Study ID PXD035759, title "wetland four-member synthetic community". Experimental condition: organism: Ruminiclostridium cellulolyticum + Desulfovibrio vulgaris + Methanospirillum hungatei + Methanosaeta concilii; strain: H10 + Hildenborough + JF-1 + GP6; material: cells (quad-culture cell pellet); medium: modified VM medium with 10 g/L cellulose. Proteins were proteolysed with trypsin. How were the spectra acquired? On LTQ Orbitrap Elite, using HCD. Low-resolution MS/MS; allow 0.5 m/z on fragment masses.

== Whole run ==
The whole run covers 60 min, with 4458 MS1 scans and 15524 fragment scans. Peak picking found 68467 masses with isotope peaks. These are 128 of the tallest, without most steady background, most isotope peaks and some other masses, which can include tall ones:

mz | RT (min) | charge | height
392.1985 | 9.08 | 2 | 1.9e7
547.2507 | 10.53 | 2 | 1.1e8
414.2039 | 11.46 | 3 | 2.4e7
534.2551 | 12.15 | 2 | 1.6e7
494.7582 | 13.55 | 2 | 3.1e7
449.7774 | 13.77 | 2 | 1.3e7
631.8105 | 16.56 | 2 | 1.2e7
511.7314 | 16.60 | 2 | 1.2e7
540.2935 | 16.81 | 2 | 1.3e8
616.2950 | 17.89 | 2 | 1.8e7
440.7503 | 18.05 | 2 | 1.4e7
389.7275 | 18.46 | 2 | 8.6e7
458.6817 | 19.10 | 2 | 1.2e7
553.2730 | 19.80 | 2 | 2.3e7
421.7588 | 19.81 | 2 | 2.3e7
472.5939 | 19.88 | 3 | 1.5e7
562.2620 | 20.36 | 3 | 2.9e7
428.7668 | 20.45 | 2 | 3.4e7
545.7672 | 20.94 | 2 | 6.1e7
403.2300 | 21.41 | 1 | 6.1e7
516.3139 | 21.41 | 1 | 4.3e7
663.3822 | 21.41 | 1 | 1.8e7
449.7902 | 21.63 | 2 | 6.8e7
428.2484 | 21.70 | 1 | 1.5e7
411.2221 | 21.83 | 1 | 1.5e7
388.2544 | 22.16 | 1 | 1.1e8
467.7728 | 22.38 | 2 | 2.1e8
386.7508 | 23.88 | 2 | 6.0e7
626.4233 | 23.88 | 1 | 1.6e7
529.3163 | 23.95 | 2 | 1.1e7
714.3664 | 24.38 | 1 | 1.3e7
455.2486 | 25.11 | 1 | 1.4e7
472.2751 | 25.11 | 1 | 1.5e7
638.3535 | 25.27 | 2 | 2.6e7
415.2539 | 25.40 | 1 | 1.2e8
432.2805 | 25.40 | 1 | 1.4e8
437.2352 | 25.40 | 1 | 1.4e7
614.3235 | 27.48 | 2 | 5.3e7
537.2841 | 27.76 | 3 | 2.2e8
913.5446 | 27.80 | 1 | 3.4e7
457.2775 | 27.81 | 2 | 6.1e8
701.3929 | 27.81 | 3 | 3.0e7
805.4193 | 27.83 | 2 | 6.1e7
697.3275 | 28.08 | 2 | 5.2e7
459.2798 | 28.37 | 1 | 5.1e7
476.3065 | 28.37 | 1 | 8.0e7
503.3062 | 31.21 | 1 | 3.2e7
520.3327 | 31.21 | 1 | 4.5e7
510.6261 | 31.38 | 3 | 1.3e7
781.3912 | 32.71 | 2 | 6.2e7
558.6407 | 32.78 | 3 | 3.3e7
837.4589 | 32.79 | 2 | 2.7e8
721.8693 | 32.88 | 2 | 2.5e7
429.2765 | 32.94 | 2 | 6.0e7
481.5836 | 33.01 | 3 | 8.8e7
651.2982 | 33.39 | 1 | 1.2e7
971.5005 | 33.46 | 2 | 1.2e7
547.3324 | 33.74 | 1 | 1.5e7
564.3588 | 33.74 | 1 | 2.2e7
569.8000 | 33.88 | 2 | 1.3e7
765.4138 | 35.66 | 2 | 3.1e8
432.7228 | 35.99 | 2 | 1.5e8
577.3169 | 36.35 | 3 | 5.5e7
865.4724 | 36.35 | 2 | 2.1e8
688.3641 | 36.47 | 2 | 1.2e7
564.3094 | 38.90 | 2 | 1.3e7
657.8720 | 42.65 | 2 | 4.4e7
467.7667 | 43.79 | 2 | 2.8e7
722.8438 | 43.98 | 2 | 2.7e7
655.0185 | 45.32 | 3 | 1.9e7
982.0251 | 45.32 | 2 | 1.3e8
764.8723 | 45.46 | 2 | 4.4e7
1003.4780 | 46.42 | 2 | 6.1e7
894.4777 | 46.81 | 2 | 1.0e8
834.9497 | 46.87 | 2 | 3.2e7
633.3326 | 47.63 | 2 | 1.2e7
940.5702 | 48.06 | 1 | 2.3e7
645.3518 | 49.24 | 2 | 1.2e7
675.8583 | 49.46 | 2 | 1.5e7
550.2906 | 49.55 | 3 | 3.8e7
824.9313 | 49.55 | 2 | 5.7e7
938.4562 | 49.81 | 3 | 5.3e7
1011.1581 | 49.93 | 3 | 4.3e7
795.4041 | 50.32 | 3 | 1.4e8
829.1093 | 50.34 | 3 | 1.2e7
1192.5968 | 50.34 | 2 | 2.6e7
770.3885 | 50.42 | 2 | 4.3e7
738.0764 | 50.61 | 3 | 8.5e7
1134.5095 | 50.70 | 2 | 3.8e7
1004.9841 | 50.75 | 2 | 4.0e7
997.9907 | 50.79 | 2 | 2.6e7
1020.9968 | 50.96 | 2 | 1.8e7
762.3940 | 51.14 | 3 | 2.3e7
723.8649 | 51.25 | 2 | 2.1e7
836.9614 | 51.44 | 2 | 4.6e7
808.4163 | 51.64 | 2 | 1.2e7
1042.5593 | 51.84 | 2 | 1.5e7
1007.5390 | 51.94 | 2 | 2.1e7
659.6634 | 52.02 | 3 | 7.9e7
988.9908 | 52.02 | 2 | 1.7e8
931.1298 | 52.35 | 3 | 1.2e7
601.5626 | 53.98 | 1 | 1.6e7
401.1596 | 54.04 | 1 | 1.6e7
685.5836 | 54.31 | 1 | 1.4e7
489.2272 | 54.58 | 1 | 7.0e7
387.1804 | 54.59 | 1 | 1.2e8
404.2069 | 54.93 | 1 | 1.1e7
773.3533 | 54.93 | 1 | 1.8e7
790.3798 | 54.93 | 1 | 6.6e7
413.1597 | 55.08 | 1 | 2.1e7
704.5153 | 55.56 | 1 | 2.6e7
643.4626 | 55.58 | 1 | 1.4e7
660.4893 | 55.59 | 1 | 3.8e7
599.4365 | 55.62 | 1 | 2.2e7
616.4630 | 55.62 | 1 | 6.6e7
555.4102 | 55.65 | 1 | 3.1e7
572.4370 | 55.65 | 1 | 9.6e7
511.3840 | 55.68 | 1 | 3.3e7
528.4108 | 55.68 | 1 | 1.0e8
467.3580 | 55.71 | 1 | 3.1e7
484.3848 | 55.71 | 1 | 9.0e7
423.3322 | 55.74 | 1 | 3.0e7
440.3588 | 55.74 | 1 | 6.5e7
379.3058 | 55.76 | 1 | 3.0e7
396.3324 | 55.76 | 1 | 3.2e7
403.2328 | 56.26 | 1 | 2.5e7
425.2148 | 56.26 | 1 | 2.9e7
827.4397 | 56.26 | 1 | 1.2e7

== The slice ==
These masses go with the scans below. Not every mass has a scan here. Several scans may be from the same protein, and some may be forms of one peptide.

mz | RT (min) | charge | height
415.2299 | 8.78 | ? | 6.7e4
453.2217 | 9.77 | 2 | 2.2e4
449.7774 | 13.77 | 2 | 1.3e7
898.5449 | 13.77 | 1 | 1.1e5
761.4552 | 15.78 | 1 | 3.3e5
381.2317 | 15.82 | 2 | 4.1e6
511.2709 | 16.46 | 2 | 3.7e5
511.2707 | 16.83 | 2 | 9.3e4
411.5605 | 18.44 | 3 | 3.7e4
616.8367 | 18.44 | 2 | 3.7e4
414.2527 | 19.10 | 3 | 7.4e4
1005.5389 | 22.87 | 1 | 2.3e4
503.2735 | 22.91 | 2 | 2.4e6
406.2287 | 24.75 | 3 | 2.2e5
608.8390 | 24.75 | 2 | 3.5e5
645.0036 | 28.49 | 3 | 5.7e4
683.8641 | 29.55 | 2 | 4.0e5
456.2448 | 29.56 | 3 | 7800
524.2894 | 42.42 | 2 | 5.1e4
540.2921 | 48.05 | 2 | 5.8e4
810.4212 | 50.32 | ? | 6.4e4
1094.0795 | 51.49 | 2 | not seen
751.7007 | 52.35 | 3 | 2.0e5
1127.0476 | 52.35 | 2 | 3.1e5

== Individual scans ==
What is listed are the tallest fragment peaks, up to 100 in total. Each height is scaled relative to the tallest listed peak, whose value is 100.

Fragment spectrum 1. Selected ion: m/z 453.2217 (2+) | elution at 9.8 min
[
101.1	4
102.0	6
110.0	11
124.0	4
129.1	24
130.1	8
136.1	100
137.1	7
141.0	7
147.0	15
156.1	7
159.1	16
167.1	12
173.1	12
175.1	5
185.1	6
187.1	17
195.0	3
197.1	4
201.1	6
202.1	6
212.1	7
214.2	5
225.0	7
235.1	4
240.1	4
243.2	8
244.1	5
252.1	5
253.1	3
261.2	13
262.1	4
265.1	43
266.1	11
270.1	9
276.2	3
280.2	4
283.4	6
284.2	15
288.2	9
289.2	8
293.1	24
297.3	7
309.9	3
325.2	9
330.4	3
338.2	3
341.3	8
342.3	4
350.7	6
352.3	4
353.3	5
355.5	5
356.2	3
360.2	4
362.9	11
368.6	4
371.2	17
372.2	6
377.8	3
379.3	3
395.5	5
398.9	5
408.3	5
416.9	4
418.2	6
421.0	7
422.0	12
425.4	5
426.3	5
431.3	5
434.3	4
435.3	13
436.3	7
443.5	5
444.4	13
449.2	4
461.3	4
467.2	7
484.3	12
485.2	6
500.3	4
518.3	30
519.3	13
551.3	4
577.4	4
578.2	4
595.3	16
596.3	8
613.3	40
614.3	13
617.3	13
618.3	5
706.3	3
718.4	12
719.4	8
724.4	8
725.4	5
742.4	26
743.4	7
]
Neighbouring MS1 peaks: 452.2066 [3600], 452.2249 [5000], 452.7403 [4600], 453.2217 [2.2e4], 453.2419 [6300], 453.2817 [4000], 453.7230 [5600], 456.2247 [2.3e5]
Peptide: YEEISHK
Confidence: near certain, 99%
Close rivals: none close
Protein: Peptide chain release factor 1 (prfA, B8I562)
Peak labels:
mz,ion
265.1,a2
613.3,y5
742.4,y6
129.1,y1-H2O
293.1,b2
371.2,y3
595.3,y5-H2O
147.0,y1
284.2,y2
614.3,y5+i
444.4,p-H2O²⁺
484.3,y4
110.0,imm. H
724.4,y6-H2O
743.4,y6+i

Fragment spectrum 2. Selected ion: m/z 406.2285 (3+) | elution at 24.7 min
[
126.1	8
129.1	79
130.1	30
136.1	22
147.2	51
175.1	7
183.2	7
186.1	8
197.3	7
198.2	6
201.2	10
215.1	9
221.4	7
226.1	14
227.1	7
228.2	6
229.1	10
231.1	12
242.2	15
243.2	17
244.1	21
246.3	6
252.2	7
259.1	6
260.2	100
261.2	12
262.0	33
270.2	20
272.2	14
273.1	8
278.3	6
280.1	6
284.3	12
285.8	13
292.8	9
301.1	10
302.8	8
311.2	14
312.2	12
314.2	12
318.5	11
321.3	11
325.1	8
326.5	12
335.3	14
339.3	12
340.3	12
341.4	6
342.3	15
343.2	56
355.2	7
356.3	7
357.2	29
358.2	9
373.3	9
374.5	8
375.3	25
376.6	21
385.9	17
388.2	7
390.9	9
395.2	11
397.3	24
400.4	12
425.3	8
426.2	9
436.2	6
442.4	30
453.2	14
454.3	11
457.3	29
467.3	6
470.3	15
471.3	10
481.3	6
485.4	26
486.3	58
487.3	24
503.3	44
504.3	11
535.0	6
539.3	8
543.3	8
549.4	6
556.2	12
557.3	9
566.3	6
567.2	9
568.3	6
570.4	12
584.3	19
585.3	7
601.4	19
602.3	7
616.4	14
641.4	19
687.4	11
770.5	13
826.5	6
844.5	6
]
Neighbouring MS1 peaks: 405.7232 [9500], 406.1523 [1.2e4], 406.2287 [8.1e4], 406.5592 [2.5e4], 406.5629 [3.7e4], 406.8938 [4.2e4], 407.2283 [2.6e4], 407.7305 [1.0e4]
Peptide: MKINNLQDLK
Confidence: near certain, 99%
Close rivals: none close
Protein: Respiratory-chain NADH dehydrogenase domain 51 kDa subunit (Ccel_2304, B8I4Y7)
Peak labels:
mz,ion
260.2,y2 or b2
129.1,y1-H2O
486.3,y4-NH3
147.2,y1
503.3,y4
375.3,y3
244.1,b4²⁺
601.4,b5
243.2,b2-NH3 or y2-NH3
242.2,b2-H2O or y2-H2O
616.4,y5
504.3,y4+i
373.3,b3
543.3,y9²⁺
355.2,b3-H2O
602.3,b5+i
252.2,y4²⁺
844.5,y7
826.5,y7-H2O

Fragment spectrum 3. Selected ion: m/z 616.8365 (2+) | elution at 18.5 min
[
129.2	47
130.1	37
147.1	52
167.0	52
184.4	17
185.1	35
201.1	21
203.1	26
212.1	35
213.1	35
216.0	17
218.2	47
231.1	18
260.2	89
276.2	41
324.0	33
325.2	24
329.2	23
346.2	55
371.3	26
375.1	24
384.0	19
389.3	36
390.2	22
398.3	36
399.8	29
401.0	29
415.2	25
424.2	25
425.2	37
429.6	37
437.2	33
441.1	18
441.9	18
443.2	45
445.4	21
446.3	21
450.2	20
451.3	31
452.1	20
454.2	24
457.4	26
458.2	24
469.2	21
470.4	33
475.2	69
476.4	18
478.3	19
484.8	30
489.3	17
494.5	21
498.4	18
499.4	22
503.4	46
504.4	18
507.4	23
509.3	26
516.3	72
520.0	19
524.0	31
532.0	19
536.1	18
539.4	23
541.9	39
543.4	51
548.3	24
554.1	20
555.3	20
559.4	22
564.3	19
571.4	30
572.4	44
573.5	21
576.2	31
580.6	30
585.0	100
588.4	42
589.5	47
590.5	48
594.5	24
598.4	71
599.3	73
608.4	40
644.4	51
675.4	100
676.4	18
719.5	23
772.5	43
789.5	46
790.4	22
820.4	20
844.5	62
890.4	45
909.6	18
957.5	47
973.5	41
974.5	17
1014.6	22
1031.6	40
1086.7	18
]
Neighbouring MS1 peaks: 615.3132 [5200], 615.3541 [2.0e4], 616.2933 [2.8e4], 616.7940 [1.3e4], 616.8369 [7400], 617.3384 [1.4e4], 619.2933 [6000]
Compared with scan 2, this peptide measures about 15.99 Da heavier. Recurring here: scan 2's y1, y7 and y9²⁺. Moved by the same mass: that scan's b3 to 389.3.
Peptide: M(ox)KINNLQDLK
Confidence: near certain, 99%
Close rivals: none close
Protein: Respiratory-chain NADH dehydrogenase domain 51 kDa subunit (Ccel_2304, B8I4Y7)
Peak labels:
mz,ion
260.2,y2
599.3,b5-H2O or y5-NH3
844.5,y7
147.1,y1
543.4,y9²⁺
957.5,y8
503.4,y4 or b4
973.5,b8
276.2,b2
389.3,b3
371.3,b3-H2O
1086.7,b9
974.5,b8+i

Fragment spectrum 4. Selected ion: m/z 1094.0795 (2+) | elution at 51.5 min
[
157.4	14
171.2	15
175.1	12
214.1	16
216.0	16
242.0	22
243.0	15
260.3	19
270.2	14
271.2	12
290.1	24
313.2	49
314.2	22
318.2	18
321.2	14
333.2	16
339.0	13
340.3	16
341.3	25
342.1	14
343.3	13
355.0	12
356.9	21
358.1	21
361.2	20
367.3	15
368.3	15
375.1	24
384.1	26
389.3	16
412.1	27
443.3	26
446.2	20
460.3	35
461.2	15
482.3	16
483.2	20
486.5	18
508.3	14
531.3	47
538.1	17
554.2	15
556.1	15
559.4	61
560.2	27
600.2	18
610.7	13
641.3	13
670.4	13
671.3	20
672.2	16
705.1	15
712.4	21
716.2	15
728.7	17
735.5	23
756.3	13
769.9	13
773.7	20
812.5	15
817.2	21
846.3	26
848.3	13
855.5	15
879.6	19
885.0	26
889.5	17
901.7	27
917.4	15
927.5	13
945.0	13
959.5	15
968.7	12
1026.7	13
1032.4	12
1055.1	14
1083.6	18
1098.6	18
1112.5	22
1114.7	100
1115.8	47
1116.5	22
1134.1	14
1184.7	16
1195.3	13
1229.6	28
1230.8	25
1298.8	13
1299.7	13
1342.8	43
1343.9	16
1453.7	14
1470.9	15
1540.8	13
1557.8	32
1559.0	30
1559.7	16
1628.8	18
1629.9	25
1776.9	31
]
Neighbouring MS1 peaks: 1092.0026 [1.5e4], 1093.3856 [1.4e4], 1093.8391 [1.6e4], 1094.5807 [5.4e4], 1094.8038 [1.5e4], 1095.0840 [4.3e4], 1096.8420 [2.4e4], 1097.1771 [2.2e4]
Peptide: VVAAAFASQLDPTVEELADIK
Confidence: near certain, 99%
Close rivals: none close
Protein: Anti-sigma F factor (spoIIAB, B8I4W8)
Peak labels:
mz,ion
1114.7,y10
559.4,y5 or b6
313.2,a4
1115.8,y10+i
531.3,a6
1342.8,y12
1557.8,y14
1559.0,y14+i
1229.6,y11
412.1,b5
341.3,b4
1230.8,y11+i
375.1,y3
446.2,y4
260.3,y2
1628.8,b16 or y15
1343.9,y12+i
1470.9,y13
171.2,a2
959.5,y18²⁺
270.2,b3
1540.8,y14-NH3
670.4,y6-H2O

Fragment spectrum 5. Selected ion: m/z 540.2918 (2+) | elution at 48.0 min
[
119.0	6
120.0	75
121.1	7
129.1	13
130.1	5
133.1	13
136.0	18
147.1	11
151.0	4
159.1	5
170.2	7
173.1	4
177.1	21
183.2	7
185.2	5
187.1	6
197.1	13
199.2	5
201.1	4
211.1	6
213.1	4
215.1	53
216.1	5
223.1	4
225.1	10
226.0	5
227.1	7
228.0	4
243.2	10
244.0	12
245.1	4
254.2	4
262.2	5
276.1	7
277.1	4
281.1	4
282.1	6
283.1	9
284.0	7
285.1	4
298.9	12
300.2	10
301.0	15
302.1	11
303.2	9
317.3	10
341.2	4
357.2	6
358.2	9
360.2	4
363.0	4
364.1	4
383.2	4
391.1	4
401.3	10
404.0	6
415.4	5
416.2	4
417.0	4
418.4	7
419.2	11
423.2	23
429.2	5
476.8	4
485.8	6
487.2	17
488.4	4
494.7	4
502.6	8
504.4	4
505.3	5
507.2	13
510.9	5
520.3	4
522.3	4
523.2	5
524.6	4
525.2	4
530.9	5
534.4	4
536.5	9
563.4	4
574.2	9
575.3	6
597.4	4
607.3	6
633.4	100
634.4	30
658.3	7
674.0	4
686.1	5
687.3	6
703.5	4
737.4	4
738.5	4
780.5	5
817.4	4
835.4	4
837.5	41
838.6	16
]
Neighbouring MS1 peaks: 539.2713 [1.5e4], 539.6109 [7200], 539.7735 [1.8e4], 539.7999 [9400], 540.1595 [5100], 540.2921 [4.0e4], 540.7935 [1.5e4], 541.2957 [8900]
Peptide: EIGFPLFEK
Confidence: near certain, 99%
Close rivals: none close
Protein: DUF4139 domain-containing protein (MCON_1190, F4C019, Methanothrix soehngenii)
Peak labels:
mz,ion
633.4,y5
120.0,imm. F
215.1,a2
837.5,y7
634.4,y5+i
423.2,y3
838.6,y7+i
129.1,y1-H2O
147.1,y1
419.2,y7²⁺ or a4
300.2,b3
317.3,y5²⁺
225.1,b2-H2O
243.2,b2
536.5,y4
282.1,b3-H2O
780.5,y6
429.2,b4-H2O

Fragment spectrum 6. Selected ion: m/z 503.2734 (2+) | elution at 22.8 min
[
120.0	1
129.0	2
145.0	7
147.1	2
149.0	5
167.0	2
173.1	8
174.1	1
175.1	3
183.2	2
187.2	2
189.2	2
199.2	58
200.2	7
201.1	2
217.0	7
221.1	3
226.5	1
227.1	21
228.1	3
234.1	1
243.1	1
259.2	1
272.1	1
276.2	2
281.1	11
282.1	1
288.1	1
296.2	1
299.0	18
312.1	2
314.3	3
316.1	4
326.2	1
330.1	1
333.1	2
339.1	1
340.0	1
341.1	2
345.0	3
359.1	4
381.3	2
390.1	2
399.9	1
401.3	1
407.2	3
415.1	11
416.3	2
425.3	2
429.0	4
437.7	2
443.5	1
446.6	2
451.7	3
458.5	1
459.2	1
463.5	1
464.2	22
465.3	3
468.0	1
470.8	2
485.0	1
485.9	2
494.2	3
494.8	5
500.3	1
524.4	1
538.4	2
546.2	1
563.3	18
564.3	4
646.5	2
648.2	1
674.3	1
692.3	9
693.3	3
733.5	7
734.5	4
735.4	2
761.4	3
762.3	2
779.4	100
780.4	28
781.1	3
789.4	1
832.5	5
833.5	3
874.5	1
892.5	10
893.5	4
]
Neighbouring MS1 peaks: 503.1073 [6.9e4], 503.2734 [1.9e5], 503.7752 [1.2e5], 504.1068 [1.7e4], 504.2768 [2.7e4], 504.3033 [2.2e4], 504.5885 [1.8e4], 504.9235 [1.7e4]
Peptide: LLSEVGMTR
Confidence: near certain, 99%
Close rivals: none close
Protein: Phospho-2-dehydro-3-deoxyheptonate aldolase (Ccel_2071, B8I3Y3)
Peak labels:
mz,ion
779.4,y7
199.2,a2
780.4,y7+i
464.2,y4
227.1,b2
563.3,y5
892.5,y8
692.3,y6
564.3,y5+i
893.5,y8+i
175.1,y1
465.3,y4+i
693.3,y6+i
761.4,y7-H2O
407.2,y3
314.3,b3
425.3,b4-H2O
276.2,y2
762.3,y7-H2O+i

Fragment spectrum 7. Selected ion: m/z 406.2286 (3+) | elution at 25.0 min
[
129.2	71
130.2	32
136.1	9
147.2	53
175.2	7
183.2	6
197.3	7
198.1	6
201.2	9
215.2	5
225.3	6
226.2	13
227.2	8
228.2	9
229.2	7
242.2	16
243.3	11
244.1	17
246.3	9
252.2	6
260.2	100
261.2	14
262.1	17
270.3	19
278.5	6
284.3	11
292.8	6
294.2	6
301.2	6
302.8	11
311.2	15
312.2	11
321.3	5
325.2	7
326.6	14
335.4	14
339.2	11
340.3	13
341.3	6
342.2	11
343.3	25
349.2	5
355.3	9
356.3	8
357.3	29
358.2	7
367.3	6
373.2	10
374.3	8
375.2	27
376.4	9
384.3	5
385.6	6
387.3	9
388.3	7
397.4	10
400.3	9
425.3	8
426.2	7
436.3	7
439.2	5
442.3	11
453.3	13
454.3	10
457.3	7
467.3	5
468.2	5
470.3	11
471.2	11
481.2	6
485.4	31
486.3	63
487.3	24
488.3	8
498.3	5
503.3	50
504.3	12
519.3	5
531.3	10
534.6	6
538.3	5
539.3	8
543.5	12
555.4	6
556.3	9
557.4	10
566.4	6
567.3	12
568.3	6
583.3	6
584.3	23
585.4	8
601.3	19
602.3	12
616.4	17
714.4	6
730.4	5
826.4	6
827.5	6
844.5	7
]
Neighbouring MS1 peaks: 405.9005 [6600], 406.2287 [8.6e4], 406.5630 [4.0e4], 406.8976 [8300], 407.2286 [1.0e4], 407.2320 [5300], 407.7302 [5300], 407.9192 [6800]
The same precursor as scan 2 and at about the same time. The peaks in common include that scan's b3, b5, y1, y3, y4, y5, y7 and y9²⁺.
Peptide: MKINNLQDLK
Confidence: near certain, 99%
Close rivals: none close
Protein: Respiratory-chain NADH dehydrogenase domain 51 kDa subunit (Ccel_2304, B8I4Y7)
Peak labels:
mz,ion
260.2,y2 or b2
129.2,y1-H2O
486.3,y4-NH3
147.2,y1
503.3,y4
485.4,y4-H2O
375.2,y3
601.3,b5
616.4,y5
242.2,y2-H2O or b2-H2O
504.3,y4+i
543.5,y9²⁺
373.2,b3
400.3,p-H2O³⁺
376.4,y3+i
355.3,b3-H2O
844.5,y7
714.4,b6
301.2,b5²⁺
583.3,b5-H2O
730.4,y6

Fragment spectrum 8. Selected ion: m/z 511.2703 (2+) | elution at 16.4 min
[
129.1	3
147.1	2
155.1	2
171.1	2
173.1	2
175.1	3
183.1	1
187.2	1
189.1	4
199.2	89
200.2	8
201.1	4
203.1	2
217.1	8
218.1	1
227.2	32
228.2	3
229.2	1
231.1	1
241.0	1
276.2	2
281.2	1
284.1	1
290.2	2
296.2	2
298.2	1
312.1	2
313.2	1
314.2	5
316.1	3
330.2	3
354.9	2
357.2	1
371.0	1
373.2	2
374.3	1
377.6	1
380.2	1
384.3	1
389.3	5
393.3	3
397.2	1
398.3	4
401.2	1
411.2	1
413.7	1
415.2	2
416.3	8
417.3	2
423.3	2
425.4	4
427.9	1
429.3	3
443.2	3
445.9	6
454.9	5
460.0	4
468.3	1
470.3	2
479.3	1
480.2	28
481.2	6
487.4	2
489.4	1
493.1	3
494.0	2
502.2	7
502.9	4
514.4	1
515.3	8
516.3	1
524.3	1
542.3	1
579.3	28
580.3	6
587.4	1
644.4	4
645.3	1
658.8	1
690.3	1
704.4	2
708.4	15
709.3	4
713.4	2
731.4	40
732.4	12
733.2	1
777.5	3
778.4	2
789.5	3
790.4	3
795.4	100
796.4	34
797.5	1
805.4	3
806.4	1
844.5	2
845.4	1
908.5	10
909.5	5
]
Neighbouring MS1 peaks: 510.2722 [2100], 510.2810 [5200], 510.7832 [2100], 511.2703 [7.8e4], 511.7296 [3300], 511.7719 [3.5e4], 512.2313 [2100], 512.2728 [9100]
Against scan 6, this peptide measures about 15.99 Da heavier. Recurring here: scan 6's b2, b3, y1 and y2. Shifted by that mass: that scan's y3 to 423.3, y4 to 480.2, y5 to 579.3, y6 to 708.4, y7 to 795.4.
Peptide: LLSEVGM(ox)TR
Confidence: near certain, 99%
Close rivals: none close
Protein: Phospho-2-dehydro-3-deoxyheptonate aldolase (Ccel_2071, B8I3Y3)
Peak labels:
mz,ion
795.4,y7
199.2,a2
796.4,y7+i
227.2,b2
579.3,y5
480.2,y4
708.4,y6
908.5,y8
502.2,p-H2O²⁺
481.2,y4+i
580.3,y5+i
314.2,b3
909.5,y8+i
709.3,y6+i
398.3,y7²⁺
777.5,y7-H2O
443.2,b4
175.1,y1
276.2,y2
423.3,y3
296.2,b3-H2O

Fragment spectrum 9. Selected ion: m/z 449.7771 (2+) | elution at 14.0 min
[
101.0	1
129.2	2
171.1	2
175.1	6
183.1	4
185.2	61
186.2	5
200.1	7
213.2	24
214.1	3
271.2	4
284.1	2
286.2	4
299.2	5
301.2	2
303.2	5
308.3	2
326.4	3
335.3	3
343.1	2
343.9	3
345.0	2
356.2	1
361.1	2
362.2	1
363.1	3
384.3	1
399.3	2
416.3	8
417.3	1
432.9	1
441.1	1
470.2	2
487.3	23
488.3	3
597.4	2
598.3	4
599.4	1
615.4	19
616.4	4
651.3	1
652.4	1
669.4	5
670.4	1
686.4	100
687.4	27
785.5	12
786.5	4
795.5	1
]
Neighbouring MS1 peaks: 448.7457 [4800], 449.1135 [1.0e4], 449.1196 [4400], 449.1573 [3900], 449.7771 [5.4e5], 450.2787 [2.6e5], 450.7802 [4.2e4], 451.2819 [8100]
Peptide: LVAQAIQR
Confidence: near certain, 99%
Close rivals: none close
Protein: Phospho-2-dehydro-3-deoxyheptonate aldolase (Ccel_2071, B8I3Y3)
Peak labels:
mz,ion
686.4,y6
185.2,a2
687.4,y6+i
213.2,b2
487.3,y4
615.4,y5
785.5,y7
416.3,y3
175.1,y1
669.4,y6-NH3
303.2,y2
616.4,y5+i
598.3,y5-NH3
786.5,y7+i
286.2,y2-NH3
488.3,y4+i
343.9,y6²⁺
284.1,b3
308.3,y5²⁺
470.2,y4-NH3
670.4,y6-NH3+i
417.3,y3+i
599.4,y5-NH3+i

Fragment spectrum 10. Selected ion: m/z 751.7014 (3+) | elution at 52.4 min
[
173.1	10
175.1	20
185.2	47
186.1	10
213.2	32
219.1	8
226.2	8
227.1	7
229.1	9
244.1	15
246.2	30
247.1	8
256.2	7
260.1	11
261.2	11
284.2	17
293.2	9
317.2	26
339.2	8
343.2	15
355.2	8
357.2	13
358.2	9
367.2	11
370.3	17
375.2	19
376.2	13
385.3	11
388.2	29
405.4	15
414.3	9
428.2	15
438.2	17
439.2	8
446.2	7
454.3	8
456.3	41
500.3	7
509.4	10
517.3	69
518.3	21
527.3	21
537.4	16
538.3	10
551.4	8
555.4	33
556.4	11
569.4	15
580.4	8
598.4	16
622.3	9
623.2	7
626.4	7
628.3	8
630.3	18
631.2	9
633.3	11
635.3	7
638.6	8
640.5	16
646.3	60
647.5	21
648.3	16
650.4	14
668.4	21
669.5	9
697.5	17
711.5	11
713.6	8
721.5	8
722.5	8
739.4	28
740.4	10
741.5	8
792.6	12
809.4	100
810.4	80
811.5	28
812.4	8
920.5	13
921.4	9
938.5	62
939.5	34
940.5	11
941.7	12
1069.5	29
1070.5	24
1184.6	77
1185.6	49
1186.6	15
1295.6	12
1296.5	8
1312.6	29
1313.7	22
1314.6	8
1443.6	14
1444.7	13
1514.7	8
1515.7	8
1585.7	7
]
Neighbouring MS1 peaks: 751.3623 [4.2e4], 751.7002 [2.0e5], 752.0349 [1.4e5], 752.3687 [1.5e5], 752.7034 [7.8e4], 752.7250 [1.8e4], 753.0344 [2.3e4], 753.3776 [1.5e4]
Peptide: VLATAVIAAMQDMEYEEAAAR
Confidence: near certain, 99%
Close rivals: none close
Protein: Uncharacterized protein (Ccel_3037, B8I117)
Peak labels:
mz,ion
809.4,y7
1184.6,b12
517.3,y5
938.5,y8
646.3,y6
1185.6,b12+i
185.2,a2
456.3,b5
939.5,y8+i
555.4,b6
213.2,b2
246.2,y2
388.2,y4
1069.5,y9
1312.6,y11
739.4,b8
317.2,y3
1070.5,y9+i
1313.7,y11+i
647.5,y6+i
518.3,y5+i
668.4,b7
175.1,y1
438.2,b5-H2O
284.2,b3
370.3,y4-H2O or b8²⁺
640.5,a7
537.4,b6-H2O
405.4,y7²⁺
1443.6,y12
650.4,b7-H2O
920.5,y8-H2O
941.7,b10
792.6,b9-H2O
1295.6,y11-NH3
367.2,b4-H2O
711.5,a8
556.4,b6+i
385.3,b4
740.4,b8+i
669.5,b7+i
229.1,y2-NH3
1296.5,y11-NH3+i
722.5,y12²⁺
721.5,b8-H2O
628.3,y6-H2O
1515.7,y13+i
1514.7,y13
1585.7,y14
256.2,a3
500.3,y5-NH3

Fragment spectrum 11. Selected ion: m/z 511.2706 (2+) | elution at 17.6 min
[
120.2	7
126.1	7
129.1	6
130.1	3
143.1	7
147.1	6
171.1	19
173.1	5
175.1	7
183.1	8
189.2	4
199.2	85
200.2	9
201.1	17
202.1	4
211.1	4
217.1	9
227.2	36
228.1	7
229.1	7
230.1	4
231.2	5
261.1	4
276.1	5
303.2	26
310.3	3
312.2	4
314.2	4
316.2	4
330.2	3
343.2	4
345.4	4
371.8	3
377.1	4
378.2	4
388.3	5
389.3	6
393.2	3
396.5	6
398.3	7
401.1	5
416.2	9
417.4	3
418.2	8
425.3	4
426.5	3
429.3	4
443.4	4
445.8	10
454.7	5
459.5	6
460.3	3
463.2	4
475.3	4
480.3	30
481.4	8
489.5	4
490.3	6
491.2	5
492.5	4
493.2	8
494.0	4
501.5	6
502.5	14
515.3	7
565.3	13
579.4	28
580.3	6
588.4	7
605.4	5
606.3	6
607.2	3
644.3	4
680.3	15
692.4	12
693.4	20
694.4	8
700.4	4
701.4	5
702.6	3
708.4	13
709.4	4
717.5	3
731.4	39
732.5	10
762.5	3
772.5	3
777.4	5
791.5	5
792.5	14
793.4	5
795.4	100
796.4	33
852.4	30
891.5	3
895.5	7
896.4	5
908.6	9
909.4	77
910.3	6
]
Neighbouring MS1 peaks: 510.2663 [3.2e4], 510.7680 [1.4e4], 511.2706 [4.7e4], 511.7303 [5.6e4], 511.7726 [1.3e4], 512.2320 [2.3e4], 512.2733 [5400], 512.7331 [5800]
The same precursor as scan 8. Recurring here: scan 8's b4, y1, y2, y4, y5, y6, y7 and y8.
Peptide: LLSEVGM(ox)TR
Confidence: near certain, 99%
Close rivals: none close
Protein: Phospho-2-dehydro-3-deoxyheptonate aldolase (Ccel_2071, B8I3Y3)
Peak labels:
mz,ion
795.4,y7
199.2,a2
227.2,b2
796.4,y7+i
480.3,y4
579.4,y5
502.5,p-H2O²⁺
708.4,y6
445.8,y8-H2O²⁺
908.6,y8
481.4,y4+i
175.1,y1
580.3,y5+i
777.4,y7-H2O
276.1,y2
314.2,b3
709.4,y6+i
425.3,b4-H2O
443.4,b4

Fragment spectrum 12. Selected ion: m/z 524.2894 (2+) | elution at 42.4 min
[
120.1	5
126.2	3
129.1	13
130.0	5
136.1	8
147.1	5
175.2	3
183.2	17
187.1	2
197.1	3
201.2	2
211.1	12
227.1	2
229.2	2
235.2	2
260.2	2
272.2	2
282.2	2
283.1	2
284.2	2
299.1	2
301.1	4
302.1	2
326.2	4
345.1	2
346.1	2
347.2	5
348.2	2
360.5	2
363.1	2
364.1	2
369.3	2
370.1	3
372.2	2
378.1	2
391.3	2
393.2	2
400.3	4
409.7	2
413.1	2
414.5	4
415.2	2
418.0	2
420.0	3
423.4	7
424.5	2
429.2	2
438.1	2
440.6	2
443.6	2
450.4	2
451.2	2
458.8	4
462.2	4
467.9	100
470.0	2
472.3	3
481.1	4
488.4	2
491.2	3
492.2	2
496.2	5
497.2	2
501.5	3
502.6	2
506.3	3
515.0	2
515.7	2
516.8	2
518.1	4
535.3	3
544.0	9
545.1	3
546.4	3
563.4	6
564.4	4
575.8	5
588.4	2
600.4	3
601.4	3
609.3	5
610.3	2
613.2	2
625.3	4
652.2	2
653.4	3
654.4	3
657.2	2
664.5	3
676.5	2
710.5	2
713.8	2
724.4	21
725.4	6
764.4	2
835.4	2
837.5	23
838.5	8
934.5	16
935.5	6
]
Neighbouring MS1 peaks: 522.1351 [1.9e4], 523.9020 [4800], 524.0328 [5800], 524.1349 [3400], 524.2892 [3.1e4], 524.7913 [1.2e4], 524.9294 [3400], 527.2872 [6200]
Peptide: LPLDFDSLK
Confidence: near certain, 99%
Close rivals: none close
Protein: Respiratory-chain NADH dehydrogenase domain 51 kDa subunit (Ccel_2304, B8I4Y7)
Peak labels:
mz,ion
467.9,y8²⁺
837.5,y7
724.4,y6
183.2,a2
934.5,y8
129.1,y1-H2O
211.1,b2
838.5,y7+i
935.5,y8+i
725.4,y6+i
347.2,y3
120.1,imm. F
147.1,y1
609.3,y5
260.2,y2
610.3,y5+i

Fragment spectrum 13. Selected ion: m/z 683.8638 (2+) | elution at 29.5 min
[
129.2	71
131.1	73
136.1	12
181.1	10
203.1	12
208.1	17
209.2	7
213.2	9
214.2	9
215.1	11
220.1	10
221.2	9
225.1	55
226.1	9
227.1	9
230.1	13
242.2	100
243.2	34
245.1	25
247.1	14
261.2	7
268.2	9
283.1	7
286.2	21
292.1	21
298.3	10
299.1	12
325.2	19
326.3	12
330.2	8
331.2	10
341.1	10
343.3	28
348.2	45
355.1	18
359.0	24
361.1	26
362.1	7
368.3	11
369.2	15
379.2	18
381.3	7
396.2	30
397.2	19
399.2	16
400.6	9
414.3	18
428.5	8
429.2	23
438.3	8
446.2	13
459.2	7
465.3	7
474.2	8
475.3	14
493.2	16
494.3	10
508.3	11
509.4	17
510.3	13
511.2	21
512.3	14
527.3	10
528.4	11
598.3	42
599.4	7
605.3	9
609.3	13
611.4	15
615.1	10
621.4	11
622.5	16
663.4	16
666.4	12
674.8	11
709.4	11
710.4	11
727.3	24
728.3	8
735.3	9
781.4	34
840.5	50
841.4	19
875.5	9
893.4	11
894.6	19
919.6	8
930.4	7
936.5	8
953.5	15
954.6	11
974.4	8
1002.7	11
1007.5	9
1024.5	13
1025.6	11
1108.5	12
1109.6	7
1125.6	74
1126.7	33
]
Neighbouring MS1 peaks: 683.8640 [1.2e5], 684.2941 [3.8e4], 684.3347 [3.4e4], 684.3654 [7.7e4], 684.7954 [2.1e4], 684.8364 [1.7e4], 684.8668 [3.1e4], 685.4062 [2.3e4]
Peptide: LQTAILESYKNS
Confidence: near certain, 99%
Close rivals: none close
Protein: Putative septation protein SpoVG (spoVG, B8I060)
Peak labels:
mz,ion
242.2,b2
1125.6,y10
225.1,b2-NH3
840.5,y7
348.2,y3
598.3,y5
1126.7,y10+i
396.2,b4-H2O
343.3,b3
727.3,y6
511.2,y4
841.4,y7+i
325.2,b3-H2O
414.3,b4
509.4,b5-H2O
622.5,b6-H2O
493.2,y4-H2O
953.5,y8
1024.5,y9
203.1,y2-NH3
136.1,imm. Y
1025.6,y9+i
709.4,y6-H2O
954.6,y8+i
220.1,y2
527.3,b5
331.2,y3-NH3
1007.5,y9-NH3
728.3,y6+i
330.2,y3-H2O
936.5,y8-NH3
599.4,y5+i

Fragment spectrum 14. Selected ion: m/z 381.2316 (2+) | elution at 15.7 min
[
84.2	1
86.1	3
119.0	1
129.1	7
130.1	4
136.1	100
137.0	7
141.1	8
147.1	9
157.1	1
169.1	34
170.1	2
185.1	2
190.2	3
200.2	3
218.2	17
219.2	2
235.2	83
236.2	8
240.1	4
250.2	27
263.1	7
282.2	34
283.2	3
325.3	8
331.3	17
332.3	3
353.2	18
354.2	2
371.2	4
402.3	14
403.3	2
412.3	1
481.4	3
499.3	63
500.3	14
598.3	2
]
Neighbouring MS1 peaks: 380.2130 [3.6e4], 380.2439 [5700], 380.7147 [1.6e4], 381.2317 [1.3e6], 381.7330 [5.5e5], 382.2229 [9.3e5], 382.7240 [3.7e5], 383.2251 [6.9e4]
Peptide: YVPALAK
Confidence: near certain, 99%
Close rivals: none close
Protein: Phospho-2-dehydro-3-deoxyheptonate aldolase (Ccel_2071, B8I3Y3)
Peak labels:
mz,ion
235.2,a2
499.3,y5
250.2,y5²⁺
218.2,y2
331.3,y3
500.3,y5+i
402.3,y4
147.1,y1
263.1,b2
129.1,y1-H2O
86.1,imm. L/I
200.2,y2-H2O
481.4,y5-H2O
403.3,y4+i

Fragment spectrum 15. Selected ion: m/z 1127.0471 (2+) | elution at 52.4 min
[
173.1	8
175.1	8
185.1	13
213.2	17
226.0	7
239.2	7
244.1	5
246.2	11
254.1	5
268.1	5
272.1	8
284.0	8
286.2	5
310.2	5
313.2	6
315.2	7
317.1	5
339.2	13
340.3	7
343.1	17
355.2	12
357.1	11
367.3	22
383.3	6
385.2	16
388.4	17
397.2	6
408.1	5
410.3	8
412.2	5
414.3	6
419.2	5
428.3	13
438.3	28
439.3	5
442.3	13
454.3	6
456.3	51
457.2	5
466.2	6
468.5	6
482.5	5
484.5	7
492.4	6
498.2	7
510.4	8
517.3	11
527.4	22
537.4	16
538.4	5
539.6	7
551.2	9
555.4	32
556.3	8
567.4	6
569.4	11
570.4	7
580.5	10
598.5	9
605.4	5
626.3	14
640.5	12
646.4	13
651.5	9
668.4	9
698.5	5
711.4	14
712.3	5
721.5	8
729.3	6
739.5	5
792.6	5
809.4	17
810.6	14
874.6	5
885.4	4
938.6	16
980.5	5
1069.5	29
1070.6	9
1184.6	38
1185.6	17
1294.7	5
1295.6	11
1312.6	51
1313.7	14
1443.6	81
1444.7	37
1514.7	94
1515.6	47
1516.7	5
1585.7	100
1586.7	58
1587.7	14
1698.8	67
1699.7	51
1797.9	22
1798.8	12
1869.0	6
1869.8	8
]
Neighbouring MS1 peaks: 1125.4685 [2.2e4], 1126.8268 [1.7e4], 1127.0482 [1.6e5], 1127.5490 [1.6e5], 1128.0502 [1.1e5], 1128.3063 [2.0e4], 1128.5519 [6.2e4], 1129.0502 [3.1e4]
The same neutral mass as scan 10, in a different charge state and at about the same time. Recurring here: that scan's y6, y7, y8, y9, y11, y12, y13 and y14.
Peptide: VLATAVIAAMQDMEYEEAAAR
Confidence: near certain, 99%
Close rivals: none close
Protein: Uncharacterized protein (Ccel_3037, B8I117)
Peak labels:
mz,ion
1585.7,y14
1514.7,y13
1443.6,y12
1698.8,y15
1586.7,y14+i
1312.6,y11
1699.7,y15+i
456.3,b5
1515.6,y13+i
1184.6,y10
555.4,b6
1069.5,y9
438.3,b5-H2O
367.3,b4-H2O
527.4,a6
1797.9,y16
213.2,b2
388.4,y4
809.4,y7
1185.6,y10+i
385.2,b4
537.4,b6-H2O
938.6,y8
1313.7,y11+i
810.6,b9
428.3,a5
185.1,a2
646.4,y6
640.5,a7
1798.8,y16+i
246.2,y2
517.3,y5
1295.6,y11-NH3
651.5,b7-NH3
1070.6,y9+i
668.4,b7
175.1,y1
1869.8,y17+i
721.5,b8-H2O
556.3,b6+i
1869.0,y17
1294.7,y11-H2O
457.2,b5+i
792.6,b9-H2O
317.1,y3
739.5,b8

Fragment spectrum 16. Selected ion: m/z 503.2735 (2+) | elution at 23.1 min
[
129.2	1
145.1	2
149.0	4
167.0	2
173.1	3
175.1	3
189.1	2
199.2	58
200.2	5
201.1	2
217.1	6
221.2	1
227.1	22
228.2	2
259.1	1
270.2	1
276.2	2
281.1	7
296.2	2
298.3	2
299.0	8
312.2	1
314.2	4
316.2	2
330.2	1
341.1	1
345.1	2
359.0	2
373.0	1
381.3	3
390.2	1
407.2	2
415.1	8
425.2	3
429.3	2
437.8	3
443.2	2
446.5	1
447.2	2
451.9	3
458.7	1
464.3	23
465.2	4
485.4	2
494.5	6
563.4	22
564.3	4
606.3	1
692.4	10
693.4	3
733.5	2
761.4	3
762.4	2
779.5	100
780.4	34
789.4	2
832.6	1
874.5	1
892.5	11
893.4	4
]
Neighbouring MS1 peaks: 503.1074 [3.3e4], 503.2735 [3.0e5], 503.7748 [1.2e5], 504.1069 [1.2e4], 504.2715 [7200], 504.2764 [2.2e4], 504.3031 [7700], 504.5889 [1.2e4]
Same precursor as scan 6 and at about the same time. Shared peaks include scan 6's b3, y1, y3, y4, y5, y6, y7 and y8.
Peptide: LLSEVGMTR
Confidence: near certain, 99%
Close rivals: none close
Protein: Phospho-2-dehydro-3-deoxyheptonate aldolase (Ccel_2071, B8I3Y3)
Peak labels:
mz,ion
779.5,y7
199.2,a2
780.4,y7+i
464.3,y4
563.4,y5
227.1,b2
892.5,y8
692.4,y6
564.3,y5+i
465.2,y4+i
314.2,b3
893.4,y8+i
693.4,y6+i
175.1,y1
761.4,y7-H2O
425.2,b4-H2O
407.2,y3

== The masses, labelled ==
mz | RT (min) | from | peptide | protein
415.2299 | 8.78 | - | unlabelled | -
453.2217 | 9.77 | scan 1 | YEEISHK | prfA
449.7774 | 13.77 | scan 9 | LVAQAIQR | Phospho-2-dehydro-3-deoxyheptonate aldolase (B8I3Y3)
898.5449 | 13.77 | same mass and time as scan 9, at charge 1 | LVAQAIQR | Phospho-2-dehydro-3-deoxyheptonate aldolase (B8I3Y3)
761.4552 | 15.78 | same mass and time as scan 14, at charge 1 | YVPALAK | Phospho-2-dehydro-3-deoxyheptonate aldolase (B8I3Y3)
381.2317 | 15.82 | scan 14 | YVPALAK | Phospho-2-dehydro-3-deoxyheptonate aldolase (B8I3Y3)
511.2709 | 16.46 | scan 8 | LLSEVGM(ox)TR | Phospho-2-dehydro-3-deoxyheptonate aldolase (B8I3Y3)
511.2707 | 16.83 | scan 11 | LLSEVGM(ox)TR | Phospho-2-dehydro-3-deoxyheptonate aldolase (B8I3Y3)
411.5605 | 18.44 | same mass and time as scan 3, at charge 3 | M(ox)KINNLQDLK | Respiratory-chain NADH dehydrogenase domain 51 kDa subunit (B8I4Y7)
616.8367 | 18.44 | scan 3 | M(ox)KINNLQDLK | Respiratory-chain NADH dehydrogenase domain 51 kDa subunit (B8I4Y7)
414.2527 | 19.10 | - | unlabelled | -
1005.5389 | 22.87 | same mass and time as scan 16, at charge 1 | LLSEVGMTR | Phospho-2-dehydro-3-deoxyheptonate aldolase (B8I3Y3)
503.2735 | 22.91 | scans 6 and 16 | LLSEVGMTR | Phospho-2-dehydro-3-deoxyheptonate aldolase (B8I3Y3)
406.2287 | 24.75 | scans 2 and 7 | MKINNLQDLK | Respiratory-chain NADH dehydrogenase domain 51 kDa subunit (B8I4Y7)
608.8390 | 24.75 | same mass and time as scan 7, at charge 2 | MKINNLQDLK | Respiratory-chain NADH dehydrogenase domain 51 kDa subunit (B8I4Y7)
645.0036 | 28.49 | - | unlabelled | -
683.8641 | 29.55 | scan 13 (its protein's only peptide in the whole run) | LQTAILESYKNS | spoVG (rests on one peptide)
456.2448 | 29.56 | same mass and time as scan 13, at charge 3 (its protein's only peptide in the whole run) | LQTAILESYKNS | spoVG (rests on one peptide)
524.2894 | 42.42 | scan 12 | LPLDFDSLK | Respiratory-chain NADH dehydrogenase domain 51 kDa subunit (B8I4Y7)
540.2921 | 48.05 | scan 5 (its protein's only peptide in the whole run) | EIGFPLFEK | DUF4139 domain-containing protein (F4C019) (rests on one peptide)
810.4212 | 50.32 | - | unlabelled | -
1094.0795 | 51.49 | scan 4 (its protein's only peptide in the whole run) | VVAAAFASQLDPTVEELADIK | spoIIAB (rests on one peptide)
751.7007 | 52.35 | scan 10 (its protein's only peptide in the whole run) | VLATAVIAAMQDMEYEEAAAR | Uncharacterized protein (B8I117) (rests on one peptide)
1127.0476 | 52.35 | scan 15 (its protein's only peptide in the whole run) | VLATAVIAAMQDMEYEEAAAR | Uncharacterized protein (B8I117) (rests on one peptide)

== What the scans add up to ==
- Scans 2, 3, 7 and 12: 2 peptides of Respiratory-chain NADH dehydrogenase domain 51 kDa subunit (Ccel_2304, B8I4Y7). These scans cover residues 1-10 and 437-445 of its 623 residues.
- Scans 6, 8, 9, 11, 14 and 16: 3 peptides of Phospho-2-dehydro-3-deoxyheptonate aldolase (Ccel_2071, B8I3Y3). These scans cover residues 193-201, 279-285 and 328-335 of its 337 residues.